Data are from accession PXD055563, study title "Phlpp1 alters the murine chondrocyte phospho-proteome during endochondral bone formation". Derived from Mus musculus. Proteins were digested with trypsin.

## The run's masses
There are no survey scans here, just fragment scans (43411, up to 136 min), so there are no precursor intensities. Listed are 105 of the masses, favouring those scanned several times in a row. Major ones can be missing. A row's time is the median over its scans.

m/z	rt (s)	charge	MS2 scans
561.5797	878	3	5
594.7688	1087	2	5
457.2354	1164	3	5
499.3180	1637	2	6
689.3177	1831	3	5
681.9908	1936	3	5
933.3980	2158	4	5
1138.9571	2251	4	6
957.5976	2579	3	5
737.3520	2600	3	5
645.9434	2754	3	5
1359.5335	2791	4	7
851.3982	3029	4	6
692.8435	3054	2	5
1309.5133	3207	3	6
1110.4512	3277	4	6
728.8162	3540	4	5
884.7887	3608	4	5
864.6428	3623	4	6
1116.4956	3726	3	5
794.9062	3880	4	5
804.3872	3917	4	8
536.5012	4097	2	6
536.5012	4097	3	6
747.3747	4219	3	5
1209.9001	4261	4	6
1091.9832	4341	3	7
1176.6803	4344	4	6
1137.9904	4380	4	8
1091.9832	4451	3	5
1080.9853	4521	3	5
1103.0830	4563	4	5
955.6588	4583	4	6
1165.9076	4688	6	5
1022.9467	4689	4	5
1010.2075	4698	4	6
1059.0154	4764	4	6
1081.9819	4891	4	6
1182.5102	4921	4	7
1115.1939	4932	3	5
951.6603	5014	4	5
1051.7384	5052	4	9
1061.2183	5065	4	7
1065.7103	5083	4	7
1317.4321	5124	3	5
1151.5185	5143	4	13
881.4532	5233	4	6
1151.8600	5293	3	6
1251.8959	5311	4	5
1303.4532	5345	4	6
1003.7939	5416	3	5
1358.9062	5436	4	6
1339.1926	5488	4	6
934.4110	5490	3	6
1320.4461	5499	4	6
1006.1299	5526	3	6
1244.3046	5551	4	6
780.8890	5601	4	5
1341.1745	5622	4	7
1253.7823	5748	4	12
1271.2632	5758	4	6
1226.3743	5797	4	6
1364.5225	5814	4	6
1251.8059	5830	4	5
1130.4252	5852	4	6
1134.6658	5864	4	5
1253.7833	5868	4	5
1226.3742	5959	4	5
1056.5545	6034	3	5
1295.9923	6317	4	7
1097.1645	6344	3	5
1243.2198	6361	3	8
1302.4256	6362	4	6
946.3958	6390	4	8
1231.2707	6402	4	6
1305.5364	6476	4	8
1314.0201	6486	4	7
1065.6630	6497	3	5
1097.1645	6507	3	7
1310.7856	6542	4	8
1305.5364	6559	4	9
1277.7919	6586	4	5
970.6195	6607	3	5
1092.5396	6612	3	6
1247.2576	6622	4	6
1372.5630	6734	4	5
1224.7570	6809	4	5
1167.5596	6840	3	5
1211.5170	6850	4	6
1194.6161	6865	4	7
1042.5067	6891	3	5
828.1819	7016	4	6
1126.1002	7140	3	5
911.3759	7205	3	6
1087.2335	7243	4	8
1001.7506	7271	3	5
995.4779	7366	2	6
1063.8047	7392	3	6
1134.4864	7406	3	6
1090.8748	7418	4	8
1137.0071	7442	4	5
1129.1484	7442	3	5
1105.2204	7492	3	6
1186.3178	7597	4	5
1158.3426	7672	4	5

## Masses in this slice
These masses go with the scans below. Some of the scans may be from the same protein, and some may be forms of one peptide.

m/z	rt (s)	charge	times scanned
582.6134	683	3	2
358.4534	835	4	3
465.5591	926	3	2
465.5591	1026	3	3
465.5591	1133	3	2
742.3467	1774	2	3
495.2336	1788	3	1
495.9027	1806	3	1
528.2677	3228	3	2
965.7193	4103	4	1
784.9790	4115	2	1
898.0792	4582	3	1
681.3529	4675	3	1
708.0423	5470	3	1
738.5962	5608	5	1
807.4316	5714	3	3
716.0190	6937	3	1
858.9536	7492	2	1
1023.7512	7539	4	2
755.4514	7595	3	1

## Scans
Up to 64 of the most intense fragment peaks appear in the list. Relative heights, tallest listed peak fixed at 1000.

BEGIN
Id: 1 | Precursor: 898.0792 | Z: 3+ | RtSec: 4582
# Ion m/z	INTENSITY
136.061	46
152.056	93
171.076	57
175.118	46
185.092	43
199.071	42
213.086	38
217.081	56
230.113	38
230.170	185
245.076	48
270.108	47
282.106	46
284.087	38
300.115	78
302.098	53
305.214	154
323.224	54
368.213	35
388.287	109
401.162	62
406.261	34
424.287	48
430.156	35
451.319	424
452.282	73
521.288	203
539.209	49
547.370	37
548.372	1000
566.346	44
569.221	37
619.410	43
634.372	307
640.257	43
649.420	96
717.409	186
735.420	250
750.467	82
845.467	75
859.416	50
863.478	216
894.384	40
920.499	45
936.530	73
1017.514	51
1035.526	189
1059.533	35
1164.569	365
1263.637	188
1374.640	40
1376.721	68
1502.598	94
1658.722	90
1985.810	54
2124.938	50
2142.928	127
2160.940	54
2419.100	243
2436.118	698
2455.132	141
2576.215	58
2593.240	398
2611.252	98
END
Call: not identified

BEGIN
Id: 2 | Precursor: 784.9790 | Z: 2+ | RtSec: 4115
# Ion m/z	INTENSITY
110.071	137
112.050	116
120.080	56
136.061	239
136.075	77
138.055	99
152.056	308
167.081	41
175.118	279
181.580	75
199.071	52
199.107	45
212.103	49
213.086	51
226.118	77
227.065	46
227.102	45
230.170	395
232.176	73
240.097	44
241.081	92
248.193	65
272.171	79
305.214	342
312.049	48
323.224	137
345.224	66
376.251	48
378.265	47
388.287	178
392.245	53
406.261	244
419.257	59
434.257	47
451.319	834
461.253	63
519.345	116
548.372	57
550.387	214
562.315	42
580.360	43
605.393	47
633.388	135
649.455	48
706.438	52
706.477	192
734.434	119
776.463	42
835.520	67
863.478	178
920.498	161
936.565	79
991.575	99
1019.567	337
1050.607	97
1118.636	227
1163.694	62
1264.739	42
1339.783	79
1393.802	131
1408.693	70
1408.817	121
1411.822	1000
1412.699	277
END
Call: [TMTpro]-TLNTEGVVK[TMTpro]
Conf.: very high, 99%
Protein: Coagulation factor XIII A chain (F13a1, Q8BH61)
What each peak is: intact tag (305.214), a1 (378.265), b1 (406.261), y1 (451.319), b2 (519.345), y2 (550.387), a3 (605.393), b3 (633.388), y3 (649.455), a4 (706.438), y4 (706.477), b4 (734.434), prec-NH3(2+) (776.463), y5 (835.520), b5 (863.478), b6 (920.498), y6 (936.565), a7 (991.575), b7 (1019.567), y7 (1050.607), b8 (1118.636), y8 (1163.694)

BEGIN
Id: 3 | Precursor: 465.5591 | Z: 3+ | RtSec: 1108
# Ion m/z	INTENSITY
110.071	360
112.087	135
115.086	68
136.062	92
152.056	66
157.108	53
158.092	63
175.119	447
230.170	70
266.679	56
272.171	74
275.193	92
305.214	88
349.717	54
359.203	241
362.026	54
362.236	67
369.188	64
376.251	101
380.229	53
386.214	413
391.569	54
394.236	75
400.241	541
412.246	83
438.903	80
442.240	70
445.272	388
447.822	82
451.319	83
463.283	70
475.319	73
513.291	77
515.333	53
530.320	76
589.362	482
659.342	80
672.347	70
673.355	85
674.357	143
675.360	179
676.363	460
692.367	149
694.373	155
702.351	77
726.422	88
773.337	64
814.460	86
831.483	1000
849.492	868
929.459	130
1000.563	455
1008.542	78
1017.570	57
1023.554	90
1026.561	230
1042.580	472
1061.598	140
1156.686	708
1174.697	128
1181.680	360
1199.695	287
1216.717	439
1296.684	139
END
Call: [TMTpro]-ARS[Phospho]RT[Phospho]PSR
Conf.: high, 85%
Competing matches: something else (very low, 15%)
Protein: Protein SON (Son, Q9QX47)
What each peak is: imm. R-NH3 (112.087), y1-H2O (157.108), y1-NH3 (158.092), y1 (175.119), b2(2+) (266.679), intact tag (305.214), y3 (359.203), b1 (376.251), y4-H3PO4 (442.240), b2-NH3 (515.333)

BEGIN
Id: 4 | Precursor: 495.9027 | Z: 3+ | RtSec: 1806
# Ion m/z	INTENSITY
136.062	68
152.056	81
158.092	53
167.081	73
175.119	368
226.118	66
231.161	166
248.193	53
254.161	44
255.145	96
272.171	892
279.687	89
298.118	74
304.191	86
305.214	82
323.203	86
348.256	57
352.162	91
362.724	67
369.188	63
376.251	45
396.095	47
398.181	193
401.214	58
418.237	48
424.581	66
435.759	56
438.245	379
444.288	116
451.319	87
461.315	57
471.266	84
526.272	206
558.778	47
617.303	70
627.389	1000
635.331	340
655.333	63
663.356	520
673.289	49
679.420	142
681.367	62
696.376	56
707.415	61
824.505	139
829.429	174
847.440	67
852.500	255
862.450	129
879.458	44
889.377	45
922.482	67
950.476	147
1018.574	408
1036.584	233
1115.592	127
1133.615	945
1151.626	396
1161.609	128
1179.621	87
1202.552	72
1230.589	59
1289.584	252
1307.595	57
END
Call: [TMTpro]-ASGDPGAGGAS[Phospho]PR at M+2
Conf.: moderate, 80%
Competing matches: something else (very low, 20%)
Protein: Putative RNA-binding protein 15B (Rbm15b, Q6PHZ5), if the peptide is right
What each peak is: y1-NH3 (158.092), y1 (175.119), y2-H2O (254.161), y2-NH3 (255.145), y2 (272.171), intact tag (305.214), a1 (348.256), b1 (376.251), y6-H3PO4 (526.272), b4 (635.331)

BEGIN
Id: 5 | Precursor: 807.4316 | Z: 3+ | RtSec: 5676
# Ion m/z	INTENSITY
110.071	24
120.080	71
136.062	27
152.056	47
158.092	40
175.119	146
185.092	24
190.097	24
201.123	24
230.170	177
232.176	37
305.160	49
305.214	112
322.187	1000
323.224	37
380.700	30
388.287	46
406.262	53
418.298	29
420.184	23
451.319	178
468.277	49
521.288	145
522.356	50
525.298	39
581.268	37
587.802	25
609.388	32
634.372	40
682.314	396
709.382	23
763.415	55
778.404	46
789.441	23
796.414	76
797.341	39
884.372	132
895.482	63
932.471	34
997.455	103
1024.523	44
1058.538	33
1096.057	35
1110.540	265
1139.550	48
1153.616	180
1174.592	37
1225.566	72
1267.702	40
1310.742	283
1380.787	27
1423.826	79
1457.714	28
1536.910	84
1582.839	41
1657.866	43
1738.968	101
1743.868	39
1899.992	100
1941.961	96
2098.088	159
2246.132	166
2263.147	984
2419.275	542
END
Call: [TMTpro]-TDLEK[TMTpro]DIISDTSGDFR
Conf.: very high, 99%
Protein: Annexin A2 (Anxa2, P07356)
What each peak is: imm. F (120.080), y1-NH3 (158.092), y1 (175.119), IS internal (201.123), y2-NH3 (305.160), intact tag (305.214), y2 (322.187), b1 (406.262), y3-NH3 (420.184), b2 (521.288), y5 (581.268), b3 (634.372), y6 (682.314), b4 (763.415), y7 (797.341), y8 (884.372), y9 (997.455), y10 (1110.540), y11 (1225.566), b6 (1310.742), b7 (1423.826), b8 (1536.910), y12 (1657.866), b10 (1738.968), y14 (1899.992)

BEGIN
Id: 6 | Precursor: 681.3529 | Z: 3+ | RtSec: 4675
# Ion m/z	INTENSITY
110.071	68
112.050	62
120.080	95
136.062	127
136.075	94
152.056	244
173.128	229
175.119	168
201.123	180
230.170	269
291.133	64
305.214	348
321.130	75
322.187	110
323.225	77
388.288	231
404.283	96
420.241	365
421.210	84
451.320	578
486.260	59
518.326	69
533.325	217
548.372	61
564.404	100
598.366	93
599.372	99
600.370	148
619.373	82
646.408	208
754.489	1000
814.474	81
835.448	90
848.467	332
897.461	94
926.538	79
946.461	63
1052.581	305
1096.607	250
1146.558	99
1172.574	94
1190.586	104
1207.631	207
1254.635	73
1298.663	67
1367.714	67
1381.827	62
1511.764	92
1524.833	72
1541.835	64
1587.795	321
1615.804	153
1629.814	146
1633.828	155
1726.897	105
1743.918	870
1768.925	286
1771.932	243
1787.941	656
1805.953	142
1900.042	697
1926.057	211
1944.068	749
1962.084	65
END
Call: [TMTpro]-DIISDTS[Phospho]GDFRK[TMTpro]
Conf.: moderate, 75%
Competing matches: [TMTpro]-DIISDT[Phospho]SGDFRK[TMTpro] (very low, 25%)
The peaks do not settle the modification site.
Protein: Annexin A2 (Anxa2, P07356)
What each peak is, taking the likeliest candidate: imm. F (120.080), intact tag (305.214), b1 (420.241), y1 (451.320), b2 (533.325), b3 (646.408), y3 (754.489), b5 (848.467), y5 (926.538), y7-H3PO4 (1096.607), b9-H3PO4 (1190.586), y9-H3PO4 (1298.663), y11-H3PO4 (1524.833)

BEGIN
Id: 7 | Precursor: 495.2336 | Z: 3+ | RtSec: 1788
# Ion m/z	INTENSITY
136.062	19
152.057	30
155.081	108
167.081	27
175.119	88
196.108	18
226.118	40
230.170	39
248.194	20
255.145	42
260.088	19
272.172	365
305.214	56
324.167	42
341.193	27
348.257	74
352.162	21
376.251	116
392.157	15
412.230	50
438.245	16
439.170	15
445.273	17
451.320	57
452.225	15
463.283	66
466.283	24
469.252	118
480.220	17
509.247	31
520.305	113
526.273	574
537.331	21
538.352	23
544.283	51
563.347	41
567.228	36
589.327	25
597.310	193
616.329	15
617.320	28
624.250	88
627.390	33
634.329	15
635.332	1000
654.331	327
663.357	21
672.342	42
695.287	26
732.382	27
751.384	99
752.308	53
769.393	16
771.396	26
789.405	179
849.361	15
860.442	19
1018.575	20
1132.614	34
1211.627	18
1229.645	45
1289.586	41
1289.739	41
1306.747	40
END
Call: [TMTpro]-ASGDPGAGGAS[Phospho]PR
Conf.: very high, 99%
Protein: Putative RNA-binding protein 15B (Rbm15b, Q6PHZ5)
What each peak is: PG internal (155.081), y1 (175.119), PGA internal (226.118), y2-NH3 (255.145), SGD internal (260.088), y2 (272.172), intact tag (305.214), y3-H3PO4 (341.193), a1 (348.257), b1 (376.251), y4-H3PO4 (412.230), y3 (439.170), b2-H2O (445.273), b2 (463.283), y5-H3PO4 (469.252), b3 (520.305), y6-H3PO4 (526.273), y5 (567.228), y7-H3PO4 (597.310), b4-H2O (617.320), y6 (624.250), b4 (635.332), y8-H3PO4 (654.331), y7 (695.287), b5 (732.382), y9-H3PO4 (751.384), y8 (752.308), b6-H2O (771.396), b6 (789.405), y9 (849.361), b7 (860.442)

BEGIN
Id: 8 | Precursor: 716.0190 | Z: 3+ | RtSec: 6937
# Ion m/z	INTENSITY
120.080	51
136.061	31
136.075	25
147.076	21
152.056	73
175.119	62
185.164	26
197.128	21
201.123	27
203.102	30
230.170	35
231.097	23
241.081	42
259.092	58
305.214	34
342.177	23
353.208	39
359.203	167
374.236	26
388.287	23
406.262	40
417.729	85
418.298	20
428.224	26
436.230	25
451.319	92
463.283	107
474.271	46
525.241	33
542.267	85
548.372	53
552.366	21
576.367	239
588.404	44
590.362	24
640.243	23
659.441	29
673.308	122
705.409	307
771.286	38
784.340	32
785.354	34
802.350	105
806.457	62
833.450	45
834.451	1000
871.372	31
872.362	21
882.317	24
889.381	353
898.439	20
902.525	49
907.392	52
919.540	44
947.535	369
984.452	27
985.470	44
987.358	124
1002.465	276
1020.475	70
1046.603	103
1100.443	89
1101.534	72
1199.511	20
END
Call: [TMTpro]-TGLEELVLSEMNS[Phospho]PSR
Conf.: very high, 99%
Protein: GRIP1-associated protein 1 (Gripap1, Q8VD04)
What each peak is: y1 (175.119), LS internal (201.123), EE-CO internal (231.097), EE-H2O internal (241.081), EE internal (259.092), intact tag (305.214), y3-NH3 (342.177), y3 (359.203), b1 (406.262), y4-H3PO4 (428.224), b2 (463.283), y5-H3PO4 (542.267), a3 (548.372), b3 (576.367), y5 (640.243), y6-H3PO4 (673.308), b4 (705.409), y6 (771.286), y7-H3PO4 (802.350), a5 (806.457), b5 (834.451), y7-H2O (882.317), y8-H3PO4 (889.381), a6 (919.540), b6 (947.535), y8 (987.358), y9-H3PO4 (1002.465), b7 (1046.603), y9 (1100.443), y10-H3PO4 (1101.534), y10 (1199.511)

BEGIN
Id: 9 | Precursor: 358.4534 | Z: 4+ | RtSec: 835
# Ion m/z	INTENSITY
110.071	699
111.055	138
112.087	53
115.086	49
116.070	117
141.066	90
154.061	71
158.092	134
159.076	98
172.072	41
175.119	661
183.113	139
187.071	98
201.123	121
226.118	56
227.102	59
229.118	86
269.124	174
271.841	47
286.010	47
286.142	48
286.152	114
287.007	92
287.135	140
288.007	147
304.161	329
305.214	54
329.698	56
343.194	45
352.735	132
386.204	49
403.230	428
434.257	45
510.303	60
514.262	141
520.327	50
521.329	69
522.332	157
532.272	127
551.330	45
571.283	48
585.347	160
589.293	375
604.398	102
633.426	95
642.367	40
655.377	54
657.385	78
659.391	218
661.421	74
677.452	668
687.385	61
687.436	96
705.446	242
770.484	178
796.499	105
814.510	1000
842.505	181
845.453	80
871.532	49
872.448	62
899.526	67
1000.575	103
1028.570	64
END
Call: [TMTpro]-VLSTHLDDAR
Conf.: very high, 98%
Protein: Protein Niban 2 (Niban2, Q8R1F1)
What each peak is: imm. H (110.071), imm. R-NH3 (112.087), y1-NH3 (158.092), y1 (175.119), y5-H2O(2+) (286.142), intact tag (305.214), y9(2+) (514.262), y5-H2O (571.283), y5 (589.293), b3 (604.398), a4 (677.452), b4-H2O (687.436), b4 (705.446), a5 (814.510), b5 (842.505)

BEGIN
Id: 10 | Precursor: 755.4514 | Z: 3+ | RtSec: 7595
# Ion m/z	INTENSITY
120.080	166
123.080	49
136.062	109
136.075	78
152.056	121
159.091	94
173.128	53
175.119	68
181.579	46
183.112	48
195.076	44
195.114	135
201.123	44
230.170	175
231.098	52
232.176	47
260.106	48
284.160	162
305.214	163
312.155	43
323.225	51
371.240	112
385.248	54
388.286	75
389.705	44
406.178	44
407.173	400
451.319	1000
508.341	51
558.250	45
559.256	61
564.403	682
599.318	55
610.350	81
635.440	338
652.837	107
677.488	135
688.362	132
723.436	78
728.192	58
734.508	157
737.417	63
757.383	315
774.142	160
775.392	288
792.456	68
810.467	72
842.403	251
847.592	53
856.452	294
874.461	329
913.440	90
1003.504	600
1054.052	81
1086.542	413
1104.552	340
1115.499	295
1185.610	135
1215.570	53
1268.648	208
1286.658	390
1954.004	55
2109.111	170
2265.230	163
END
Call: [TMTpro]-GYYSVETVTLLVALK[TMTpro]
Conf.: very high, 99%
Protein: Serine/threonine-protein phosphatase 2A catalytic subunit alpha isoform (Ppp2ca, P63330) (or a close relative)
What each peak is: imm. Y (136.075), TV-CO internal (173.128), TV-H2O internal (183.112), TV internal (201.123), ET internal (231.098), intact tag (305.214), y1 (451.319), y2 (564.403), y3 (635.440), b3 (688.362), y4 (734.508), b4-H2O (757.383), b4 (775.392), y5 (847.592), b5-H2O (856.452), b5 (874.461), b6 (1003.504), b7-H2O (1086.542), b7 (1104.552), b8-H2O (1185.610), b9-H2O (1286.658)

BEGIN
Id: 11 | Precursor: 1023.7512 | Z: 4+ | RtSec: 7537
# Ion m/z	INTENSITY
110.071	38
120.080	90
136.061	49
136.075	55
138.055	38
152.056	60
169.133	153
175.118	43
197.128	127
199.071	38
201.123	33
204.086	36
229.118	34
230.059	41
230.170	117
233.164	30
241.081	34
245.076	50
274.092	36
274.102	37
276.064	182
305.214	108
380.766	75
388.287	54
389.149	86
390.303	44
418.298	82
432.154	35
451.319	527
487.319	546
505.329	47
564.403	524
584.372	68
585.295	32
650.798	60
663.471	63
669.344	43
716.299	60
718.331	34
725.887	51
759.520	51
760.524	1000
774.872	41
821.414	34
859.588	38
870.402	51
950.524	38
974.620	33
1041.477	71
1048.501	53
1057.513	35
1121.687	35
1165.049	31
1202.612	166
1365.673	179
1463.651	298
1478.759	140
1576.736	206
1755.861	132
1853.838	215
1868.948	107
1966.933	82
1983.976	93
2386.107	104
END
Call: [TMTpro]-LS[Phospho]PPPGDHDYIYNLDESEGVC[Carbamidomethyl]DLFDVPVLK[TMTpro]
Conf.: very high, 99%
Protein: Transcription factor E2F4 (E2f4, Q8R0K9)
What each peak is: imm. H (110.071), imm. F (120.080), imm. Y (136.075), VP-CO internal (169.133), VP internal (197.128), LD-CO internal (201.123), LD internal (229.118), DE internal (245.076), SEG internal (274.102), C[Carbamidomethyl]D internal (276.064), intact tag (305.214), y4(2+) (380.766), C[Carbamidomethyl]DL internal (389.149), a1 (390.303), b1 (418.298), GVC[Carbamidomethyl]D internal (432.154), y1 (451.319), b2-H3PO4 (487.319), y2 (564.403), b3-H3PO4 (584.372), b2 (585.295), b9(2+) (650.798), y3 (663.471), y4 (760.524), b12-H3PO4(2+) (821.414), y5 (859.588), b12(2+) (870.402), b7-H3PO4 (950.524), y6 (974.620), b15(2+) (1041.477), b7 (1048.501), y7 (1121.687), b18-H3PO4(2+) (1165.049), b9-H3PO4 (1202.612), b10-H3PO4 (1365.673), b10 (1463.651), b11-H3PO4 (1478.759), b11 (1576.736), b13-H3PO4 (1755.861), b13 (1853.838), b14-H3PO4 (1868.948), b14 (1966.933), b15-H3PO4 (1983.976), b19-H3PO4 (2386.107)

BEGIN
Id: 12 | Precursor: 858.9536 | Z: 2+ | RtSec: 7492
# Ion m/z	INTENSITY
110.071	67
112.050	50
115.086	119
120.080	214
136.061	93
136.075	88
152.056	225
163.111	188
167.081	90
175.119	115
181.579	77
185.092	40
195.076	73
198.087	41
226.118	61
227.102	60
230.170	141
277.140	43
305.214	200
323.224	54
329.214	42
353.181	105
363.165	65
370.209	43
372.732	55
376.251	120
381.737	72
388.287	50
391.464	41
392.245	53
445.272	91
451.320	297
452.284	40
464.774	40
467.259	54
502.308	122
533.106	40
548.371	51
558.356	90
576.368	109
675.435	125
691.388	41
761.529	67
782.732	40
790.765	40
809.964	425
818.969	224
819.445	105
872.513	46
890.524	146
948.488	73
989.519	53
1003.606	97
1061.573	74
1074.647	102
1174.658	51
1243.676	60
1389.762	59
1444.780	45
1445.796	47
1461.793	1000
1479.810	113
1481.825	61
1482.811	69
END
Call: [TMTpro]-AS[Phospho]LLEQALFNAR
Conf.: very high, 99%
Protein: Microtubule-actin cross-linking factor 1, isoforms 6/7 (Macf1, Q69ZZ9)
What each peak is: imm. F (120.080), y1 (175.119), intact tag (305.214), b1 (376.251), b2-H3PO4 (445.272), b3-H3PO4 (558.356), y6 (691.388), prec-H3PO4(2+) (809.964), y7 (819.445), y8 (948.488), y9 (1061.573), y10 (1174.658), y11-H3PO4 (1243.676)

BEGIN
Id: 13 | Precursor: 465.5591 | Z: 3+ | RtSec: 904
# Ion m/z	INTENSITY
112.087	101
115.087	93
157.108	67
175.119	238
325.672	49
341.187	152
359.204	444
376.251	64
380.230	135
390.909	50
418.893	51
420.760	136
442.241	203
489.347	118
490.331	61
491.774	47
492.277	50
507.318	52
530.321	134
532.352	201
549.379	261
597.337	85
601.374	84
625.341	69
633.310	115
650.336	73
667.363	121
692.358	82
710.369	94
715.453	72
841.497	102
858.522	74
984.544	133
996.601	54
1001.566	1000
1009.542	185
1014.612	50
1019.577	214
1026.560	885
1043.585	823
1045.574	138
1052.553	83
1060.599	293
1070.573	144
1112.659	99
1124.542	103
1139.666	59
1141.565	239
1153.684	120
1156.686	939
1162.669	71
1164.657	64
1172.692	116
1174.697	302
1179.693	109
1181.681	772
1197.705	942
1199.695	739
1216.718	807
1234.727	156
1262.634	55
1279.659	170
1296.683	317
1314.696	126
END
The same precursor as scan 3, but 3 min earlier. Recurring here: that scan's b1, y1 and y3.
Call: [TMTpro]-ARS[Phospho]RT[Phospho]PSR
Conf.: high, 85%
Competing matches: something else (very low, 15%)
Protein: Protein SON (Son, Q9QX47)
What each peak is: imm. R-NH3 (112.087), y1-H2O (157.108), y1 (175.119), y3-H2O (341.187), y3 (359.204), b1 (376.251), y4-H3PO4 (442.241), b2 (532.352), b3-H3PO4 (601.374)

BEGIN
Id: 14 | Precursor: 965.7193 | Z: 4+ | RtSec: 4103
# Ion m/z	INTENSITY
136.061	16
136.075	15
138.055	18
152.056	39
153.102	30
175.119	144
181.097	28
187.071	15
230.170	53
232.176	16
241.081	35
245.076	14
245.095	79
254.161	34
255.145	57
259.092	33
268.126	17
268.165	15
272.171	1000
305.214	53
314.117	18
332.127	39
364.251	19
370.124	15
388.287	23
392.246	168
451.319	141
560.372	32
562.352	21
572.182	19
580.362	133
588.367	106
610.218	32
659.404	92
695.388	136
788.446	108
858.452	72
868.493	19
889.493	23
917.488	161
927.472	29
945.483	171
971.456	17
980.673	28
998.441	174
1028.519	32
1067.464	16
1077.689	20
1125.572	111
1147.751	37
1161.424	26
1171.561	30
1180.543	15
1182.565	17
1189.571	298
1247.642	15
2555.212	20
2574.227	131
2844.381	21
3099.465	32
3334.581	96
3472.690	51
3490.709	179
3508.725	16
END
Call: [TMTpro]-SPVAEEPGGSGSNSSETK[TMTpro]LS[Phospho]PREEEELDPR at M+1
Conf.: low, 40%
Competing matches: [TMTpro]-SPVAEEPGGS[Phospho]GSNSSETK[TMTpro]LSPREEEELDPR at M+1 (very low, 15%); [TMTpro]-SPVAEEPGGSGS[Phospho]NSSETK[TMTpro]LSPREEEELDPR at M+1 (very low, 10%); [TMTpro]-SPVAEEPGGSGSNS[Phospho]SETK[TMTpro]LSPREEEELDPR at M+1 (very low, 10%); something else (very low, 25%)
The peaks do not settle the modification site.
Protein: SH3 domain-binding protein 5-like (Sh3bp5l, Q99LH9), if the peptide is right
What each peak is, taking the likeliest candidate: y1 (175.119), EE-H2O internal (241.081), y2-H2O (254.161), y2-NH3 (255.145), EE internal (259.092), PVA internal (268.165), y2 (272.171), intact tag (305.214), a1 (364.251), b1 (392.246), a3 (560.372), b3 (588.367), b4 (659.404), b5 (788.446), a6 (889.493), b6 (917.488), y8-H2O (998.441), y24-H3PO4 (2844.381)

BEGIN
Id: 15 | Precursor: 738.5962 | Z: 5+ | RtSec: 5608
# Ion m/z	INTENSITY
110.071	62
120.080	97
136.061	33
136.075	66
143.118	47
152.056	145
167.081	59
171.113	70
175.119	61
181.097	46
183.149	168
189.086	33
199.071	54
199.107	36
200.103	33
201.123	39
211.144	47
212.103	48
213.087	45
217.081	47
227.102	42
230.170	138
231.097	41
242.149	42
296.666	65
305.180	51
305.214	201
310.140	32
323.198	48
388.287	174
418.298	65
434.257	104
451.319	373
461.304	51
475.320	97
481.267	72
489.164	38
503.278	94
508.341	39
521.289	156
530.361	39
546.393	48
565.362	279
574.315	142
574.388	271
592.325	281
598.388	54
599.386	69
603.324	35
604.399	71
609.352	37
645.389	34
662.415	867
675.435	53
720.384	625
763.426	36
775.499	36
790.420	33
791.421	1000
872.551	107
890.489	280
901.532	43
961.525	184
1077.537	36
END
Call: [TMTpro]-ESAQAVAVALS[Phospho]PK[TMTpro]ESSEDTEVPLPNK[TMTpro]
Conf.: low, 55%
Competing matches: [TMTpro]-ESAQAVAVALSPK[TMTpro]ES[Phospho]SEDTEVPLPNK[TMTpro] (very low, 15%); [TMTpro]-ESAQAVAVALSPK[TMTpro]ESS[Phospho]EDTEVPLPNK[TMTpro] (very low, 15%); [TMTpro]-ESAQAVAVALSPK[TMTpro]ESSEDT[Phospho]EVPLPNK[TMTpro] (very low, 10%)
The peaks do not settle the modification site.
Protein: Protein SON (Son, Q9QX47)
What each peak is, taking the likeliest candidate: AV-CO internal (143.118), AV internal (171.113), PL-CO internal (183.149), ES-CO internal (189.086), ES-H2O internal (199.071), AQ internal (200.103), PL internal (211.144), PN internal (212.103), TE-H2O internal (213.087), ES internal (217.081), TE internal (231.097), AVA internal (242.149), intact tag (305.214), y3-NH3(2+) (323.198), b1 (434.257), y1 (451.319), b2-H2O (503.278), b2 (521.289), PK[TMTpro] internal (530.361), y2 (565.362), b3-H2O (574.315), b3 (592.325), y3-NH3 (645.389), y3 (662.415), b4 (720.384), a5 (763.426), y4 (775.499), b5 (791.421), y5 (872.551), b6 (890.489), b7 (961.525)

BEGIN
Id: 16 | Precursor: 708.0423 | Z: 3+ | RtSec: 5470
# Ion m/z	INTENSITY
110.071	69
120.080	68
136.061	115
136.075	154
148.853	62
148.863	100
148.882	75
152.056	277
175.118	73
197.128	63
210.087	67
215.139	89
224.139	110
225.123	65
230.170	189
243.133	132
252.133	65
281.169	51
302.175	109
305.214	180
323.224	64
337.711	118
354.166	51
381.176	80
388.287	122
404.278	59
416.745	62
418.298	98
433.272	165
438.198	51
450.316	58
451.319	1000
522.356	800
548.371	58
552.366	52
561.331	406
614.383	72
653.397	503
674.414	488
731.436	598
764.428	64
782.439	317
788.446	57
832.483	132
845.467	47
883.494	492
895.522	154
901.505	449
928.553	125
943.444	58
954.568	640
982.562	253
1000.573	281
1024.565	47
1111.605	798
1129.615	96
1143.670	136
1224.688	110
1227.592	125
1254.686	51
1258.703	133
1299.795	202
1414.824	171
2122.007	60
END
Call: [TMTpro]-QQLGTS[Phospho]VELEMAK[TMTpro]
Conf.: very high, 99%
Protein: Tropomodulin-3 (Tmod3, Q9JHJ0)
What each peak is: EL-CO internal (215.139), EL-H2O internal (225.123), EL internal (243.133), intact tag (305.214), b1 (433.272), y1 (451.319), y2 (522.356), b2 (561.331), y3 (653.397), b3 (674.414), b4 (731.436), y4-H2O (764.428), y4 (782.439), b5 (832.483), y5 (895.522), b6-H3PO4 (901.505), b7-H3PO4 (1000.573), y6 (1024.565), b8-H3PO4 (1129.615), b8 (1227.592)

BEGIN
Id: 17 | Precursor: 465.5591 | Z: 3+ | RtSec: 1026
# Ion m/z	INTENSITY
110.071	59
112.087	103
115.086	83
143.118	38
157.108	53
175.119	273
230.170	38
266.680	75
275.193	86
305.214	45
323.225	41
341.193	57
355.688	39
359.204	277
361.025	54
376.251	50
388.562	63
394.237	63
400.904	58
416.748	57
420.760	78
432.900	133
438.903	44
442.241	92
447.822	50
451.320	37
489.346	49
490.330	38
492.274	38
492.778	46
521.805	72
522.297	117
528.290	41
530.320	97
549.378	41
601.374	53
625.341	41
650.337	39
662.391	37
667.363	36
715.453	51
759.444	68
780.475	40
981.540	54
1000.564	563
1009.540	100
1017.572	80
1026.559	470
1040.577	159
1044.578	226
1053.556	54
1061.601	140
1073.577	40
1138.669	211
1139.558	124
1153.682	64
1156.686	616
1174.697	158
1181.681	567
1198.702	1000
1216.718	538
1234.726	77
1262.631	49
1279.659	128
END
The same precursor as scan 3. Shared peaks include that scan's b1, b2(2+), y1 and y3.
Call: [TMTpro]-ARS[Phospho]RT[Phospho]PSR
Conf.: high, 85%
Competing matches: something else (very low, 15%)
Protein: Protein SON (Son, Q9QX47)
What each peak is: imm. R-NH3 (112.087), y1-H2O (157.108), y1 (175.119), b2(2+) (266.680), intact tag (305.214), y3-H2O (341.193), y3 (359.204), b1 (376.251), prec-H3PO4(3+) (432.900), y4-H3PO4 (442.241), b3-H3PO4 (601.374)

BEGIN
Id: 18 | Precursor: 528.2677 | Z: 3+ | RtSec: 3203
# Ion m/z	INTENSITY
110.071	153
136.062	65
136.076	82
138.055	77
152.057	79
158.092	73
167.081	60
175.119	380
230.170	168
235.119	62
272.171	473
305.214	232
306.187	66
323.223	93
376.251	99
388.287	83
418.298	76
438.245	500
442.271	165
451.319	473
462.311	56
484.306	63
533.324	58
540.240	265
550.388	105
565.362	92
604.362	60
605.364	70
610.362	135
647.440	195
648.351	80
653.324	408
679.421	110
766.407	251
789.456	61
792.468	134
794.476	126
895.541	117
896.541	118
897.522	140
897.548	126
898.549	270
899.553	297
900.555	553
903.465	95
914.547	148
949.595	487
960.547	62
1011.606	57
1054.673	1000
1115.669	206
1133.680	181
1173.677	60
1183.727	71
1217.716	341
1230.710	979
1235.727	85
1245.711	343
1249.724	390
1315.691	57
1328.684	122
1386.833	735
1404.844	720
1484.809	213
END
Call: [TMTpro]-T[Phospho]PPHLLYSDR
Conf.: low, 60%
Competing matches: something else (low, 40%)
Protein: Putative RNA-binding protein 15B (Rbm15b, Q6PHZ5), if the peptide is right
What each peak is: imm. H (110.071), imm. Y (136.076), y1-NH3 (158.092), y1 (175.119), intact tag (305.214), y4 (540.240), y5 (653.324), y6 (766.407), y7 (903.465)

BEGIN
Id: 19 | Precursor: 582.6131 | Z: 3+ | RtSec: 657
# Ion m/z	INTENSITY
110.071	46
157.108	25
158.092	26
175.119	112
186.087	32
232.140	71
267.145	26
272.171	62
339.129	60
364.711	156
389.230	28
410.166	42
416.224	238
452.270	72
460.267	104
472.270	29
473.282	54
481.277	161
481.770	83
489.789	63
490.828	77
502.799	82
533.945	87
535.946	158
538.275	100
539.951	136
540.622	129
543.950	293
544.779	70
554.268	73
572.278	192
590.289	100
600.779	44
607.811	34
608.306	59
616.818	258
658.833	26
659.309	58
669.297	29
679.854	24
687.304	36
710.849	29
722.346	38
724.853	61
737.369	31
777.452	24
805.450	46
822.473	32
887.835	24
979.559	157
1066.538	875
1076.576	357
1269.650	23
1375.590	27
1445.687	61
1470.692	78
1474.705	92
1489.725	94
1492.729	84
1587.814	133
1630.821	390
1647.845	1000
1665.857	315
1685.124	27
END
Call: [TMTpro]-RQSERDSS[Phospho]PSGR
Conf.: high, 90%
Competing matches: [TMTpro]-RQSERDS[Phospho]SPSGR (very low, 5%)
The peaks do not settle the modification site.
Protein: Putative RNA-binding protein 15B (Rbm15b, Q6PHZ5)
What each peak is, taking the likeliest candidate: y1-H2O (157.108), y1-NH3 (158.092), y1 (175.119), y2 (232.140), y4 (416.224), b5-H2O(2+) (472.270), b5(2+) (481.277), y6-H3PO4 (572.278), b8-H3PO4(2+) (616.818), y7-H3PO4 (687.304), b11-H3PO4(2+) (737.369), a4 (777.452), b4 (805.450), b6 (1076.576)

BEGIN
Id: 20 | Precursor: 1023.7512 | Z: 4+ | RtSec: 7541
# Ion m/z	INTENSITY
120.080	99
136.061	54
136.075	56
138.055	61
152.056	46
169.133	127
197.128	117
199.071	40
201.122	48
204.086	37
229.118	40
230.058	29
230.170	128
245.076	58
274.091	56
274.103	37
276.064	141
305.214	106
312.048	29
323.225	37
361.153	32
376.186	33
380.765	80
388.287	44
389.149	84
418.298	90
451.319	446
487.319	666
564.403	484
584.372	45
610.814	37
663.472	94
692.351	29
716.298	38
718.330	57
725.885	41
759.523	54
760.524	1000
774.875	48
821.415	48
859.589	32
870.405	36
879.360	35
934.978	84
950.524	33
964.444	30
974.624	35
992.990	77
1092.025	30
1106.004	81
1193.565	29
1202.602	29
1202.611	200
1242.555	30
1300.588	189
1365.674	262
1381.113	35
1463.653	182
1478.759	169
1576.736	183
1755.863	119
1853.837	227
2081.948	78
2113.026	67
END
Same precursor as scan 11 and at about the same time. Shared peaks include scan 11's b13, y1, y2, y3, y4, y4(2+), y5 and y6.
Call: [TMTpro]-LS[Phospho]PPPGDHDYIYNLDESEGVC[Carbamidomethyl]DLFDVPVLK[TMTpro]
Conf.: very high, 99%
Protein: Transcription factor E2F4 (E2f4, Q8R0K9)
What each peak is: imm. F (120.080), imm. Y (136.075), VP-CO internal (169.133), VP internal (197.128), LD-CO internal (201.122), LD internal (229.118), DE internal (245.076), SEG internal (274.103), C[Carbamidomethyl]D internal (276.064), intact tag (305.214), DLF internal (376.186), y4(2+) (380.765), C[Carbamidomethyl]DL internal (389.149), b1 (418.298), y1 (451.319), b2-H3PO4 (487.319), y2 (564.403), b3-H3PO4 (584.372), y3 (663.472), y4 (760.524), b12-H3PO4(2+) (821.415), y5 (859.589), b12(2+) (870.405), b14-H3PO4(2+) (934.978), b7-H3PO4 (950.524), y6 (974.624), b16(2+) (1106.004), b19-H3PO4(2+) (1193.565), b9-H3PO4 (1202.611), b19(2+) (1242.555), b9 (1300.588), b10-H3PO4 (1365.674), b10 (1463.653), b11-H3PO4 (1478.759), b11 (1576.736), b13-H3PO4 (1755.863), b13 (1853.837), b15 (2081.948), b16-H3PO4 (2113.026)

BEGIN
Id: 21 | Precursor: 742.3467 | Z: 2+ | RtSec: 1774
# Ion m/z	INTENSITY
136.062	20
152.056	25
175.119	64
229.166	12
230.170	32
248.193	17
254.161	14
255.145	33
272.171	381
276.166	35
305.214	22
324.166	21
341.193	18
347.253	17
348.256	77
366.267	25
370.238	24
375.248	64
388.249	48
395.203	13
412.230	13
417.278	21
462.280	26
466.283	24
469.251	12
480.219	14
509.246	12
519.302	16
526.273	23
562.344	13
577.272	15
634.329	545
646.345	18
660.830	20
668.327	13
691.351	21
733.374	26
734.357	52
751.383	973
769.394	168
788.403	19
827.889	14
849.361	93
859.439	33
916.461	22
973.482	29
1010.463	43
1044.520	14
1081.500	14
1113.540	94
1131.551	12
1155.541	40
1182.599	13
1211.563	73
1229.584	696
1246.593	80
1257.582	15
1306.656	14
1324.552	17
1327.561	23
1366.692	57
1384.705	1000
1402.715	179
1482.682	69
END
The same neutral mass as scan 7, at another charge and at about the same time. Recurring here: that scan's y1, y2 and y9.
Call: [TMTpro]-ASGDPGAGGAS[Phospho]PR
Conf.: very high, 99%
Protein: Putative RNA-binding protein 15B (Rbm15b, Q6PHZ5)
What each peak is: y1 (175.119), y2-H2O (254.161), y2-NH3 (255.145), y2 (272.171), intact tag (305.214), y3-H3PO4 (341.193), a1 (348.256), y4-H3PO4 (412.230), y5-H3PO4 (469.251), y6-H3PO4 (526.273), y9-H3PO4 (751.383), y9 (849.361), y12-H3PO4 (1010.463)

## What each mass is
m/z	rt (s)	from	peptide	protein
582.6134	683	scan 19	[TMTpro]-RQSERDSS[Phospho]PSGR (site uncertain)	Rbm15b
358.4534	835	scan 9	[TMTpro]-VLSTHLDDAR	Niban2
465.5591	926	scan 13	[TMTpro]-ARS[Phospho]RT[Phospho]PSR	Son
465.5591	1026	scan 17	[TMTpro]-ARS[Phospho]RT[Phospho]PSR	Son
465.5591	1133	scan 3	[TMTpro]-ARS[Phospho]RT[Phospho]PSR	Son
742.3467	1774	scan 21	[TMTpro]-ASGDPGAGGAS[Phospho]PR	Rbm15b
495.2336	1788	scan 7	[TMTpro]-ASGDPGAGGAS[Phospho]PR	Rbm15b
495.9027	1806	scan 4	[TMTpro]-ASGDPGAGGAS[Phospho]PR at M+2 (uncertain)	Rbm15b, if the peptide is right
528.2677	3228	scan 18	[TMTpro]-T[Phospho]PPHLLYSDR (uncertain)	Rbm15b, if the peptide is right
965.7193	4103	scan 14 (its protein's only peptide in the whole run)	[TMTpro]-SPVAEEPGGSGSNSSETK[TMTpro]LS[Phospho]PREEEELDPR at M+1 (only a guess)	Sh3bp5l, if the peptide is right (rests on one peptide)
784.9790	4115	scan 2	[TMTpro]-TLNTEGVVK[TMTpro]	F13a1
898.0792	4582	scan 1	unknown	-
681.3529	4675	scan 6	[TMTpro]-DIISDTS[Phospho]GDFRK[TMTpro] (site uncertain)	Anxa2
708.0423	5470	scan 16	[TMTpro]-QQLGTS[Phospho]VELEMAK[TMTpro]	Tmod3
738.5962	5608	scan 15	[TMTpro]-ESAQAVAVALS[Phospho]PK[TMTpro]ESSEDTEVPLPNK[TMTpro] (site uncertain)	Son
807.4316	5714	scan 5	[TMTpro]-TDLEK[TMTpro]DIISDTSGDFR	Anxa2
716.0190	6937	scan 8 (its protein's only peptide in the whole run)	[TMTpro]-TGLEELVLSEMNS[Phospho]PSR	Gripap1 (rests on one peptide)
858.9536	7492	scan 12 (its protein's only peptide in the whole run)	[TMTpro]-AS[Phospho]LLEQALFNAR	Macf1 (rests on one peptide)
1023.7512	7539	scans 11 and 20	[TMTpro]-LS[Phospho]PPPGDHDYIYNLDESEGVC[Carbamidomethyl]DLFDVPVLK[TMTpro]	E2f4
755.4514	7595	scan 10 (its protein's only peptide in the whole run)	[TMTpro]-GYYSVETVTLLVALK[TMTpro]	Ppp2ca (or a close relative) (rests on one peptide)

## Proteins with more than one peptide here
- Scans 3, 13, 15 and 17: 2 peptides of Protein SON (Son, Q9QX47). These scans cover residues 1713-1738 and 1945-1952 of its 2444 residues.
- Scans 5 and 6: 2 peptides of Annexin A2 (Anxa2, P07356). These scans cover residues 153-169 of its 339 residues.
- Scans 7, 19 and 21: 2 peptides of Putative RNA-binding protein 15B (Rbm15b, Q6PHZ5). These scans cover residues 3-14 and 97-109 of its 887 residues. Scans 4 and 18 may belong here too.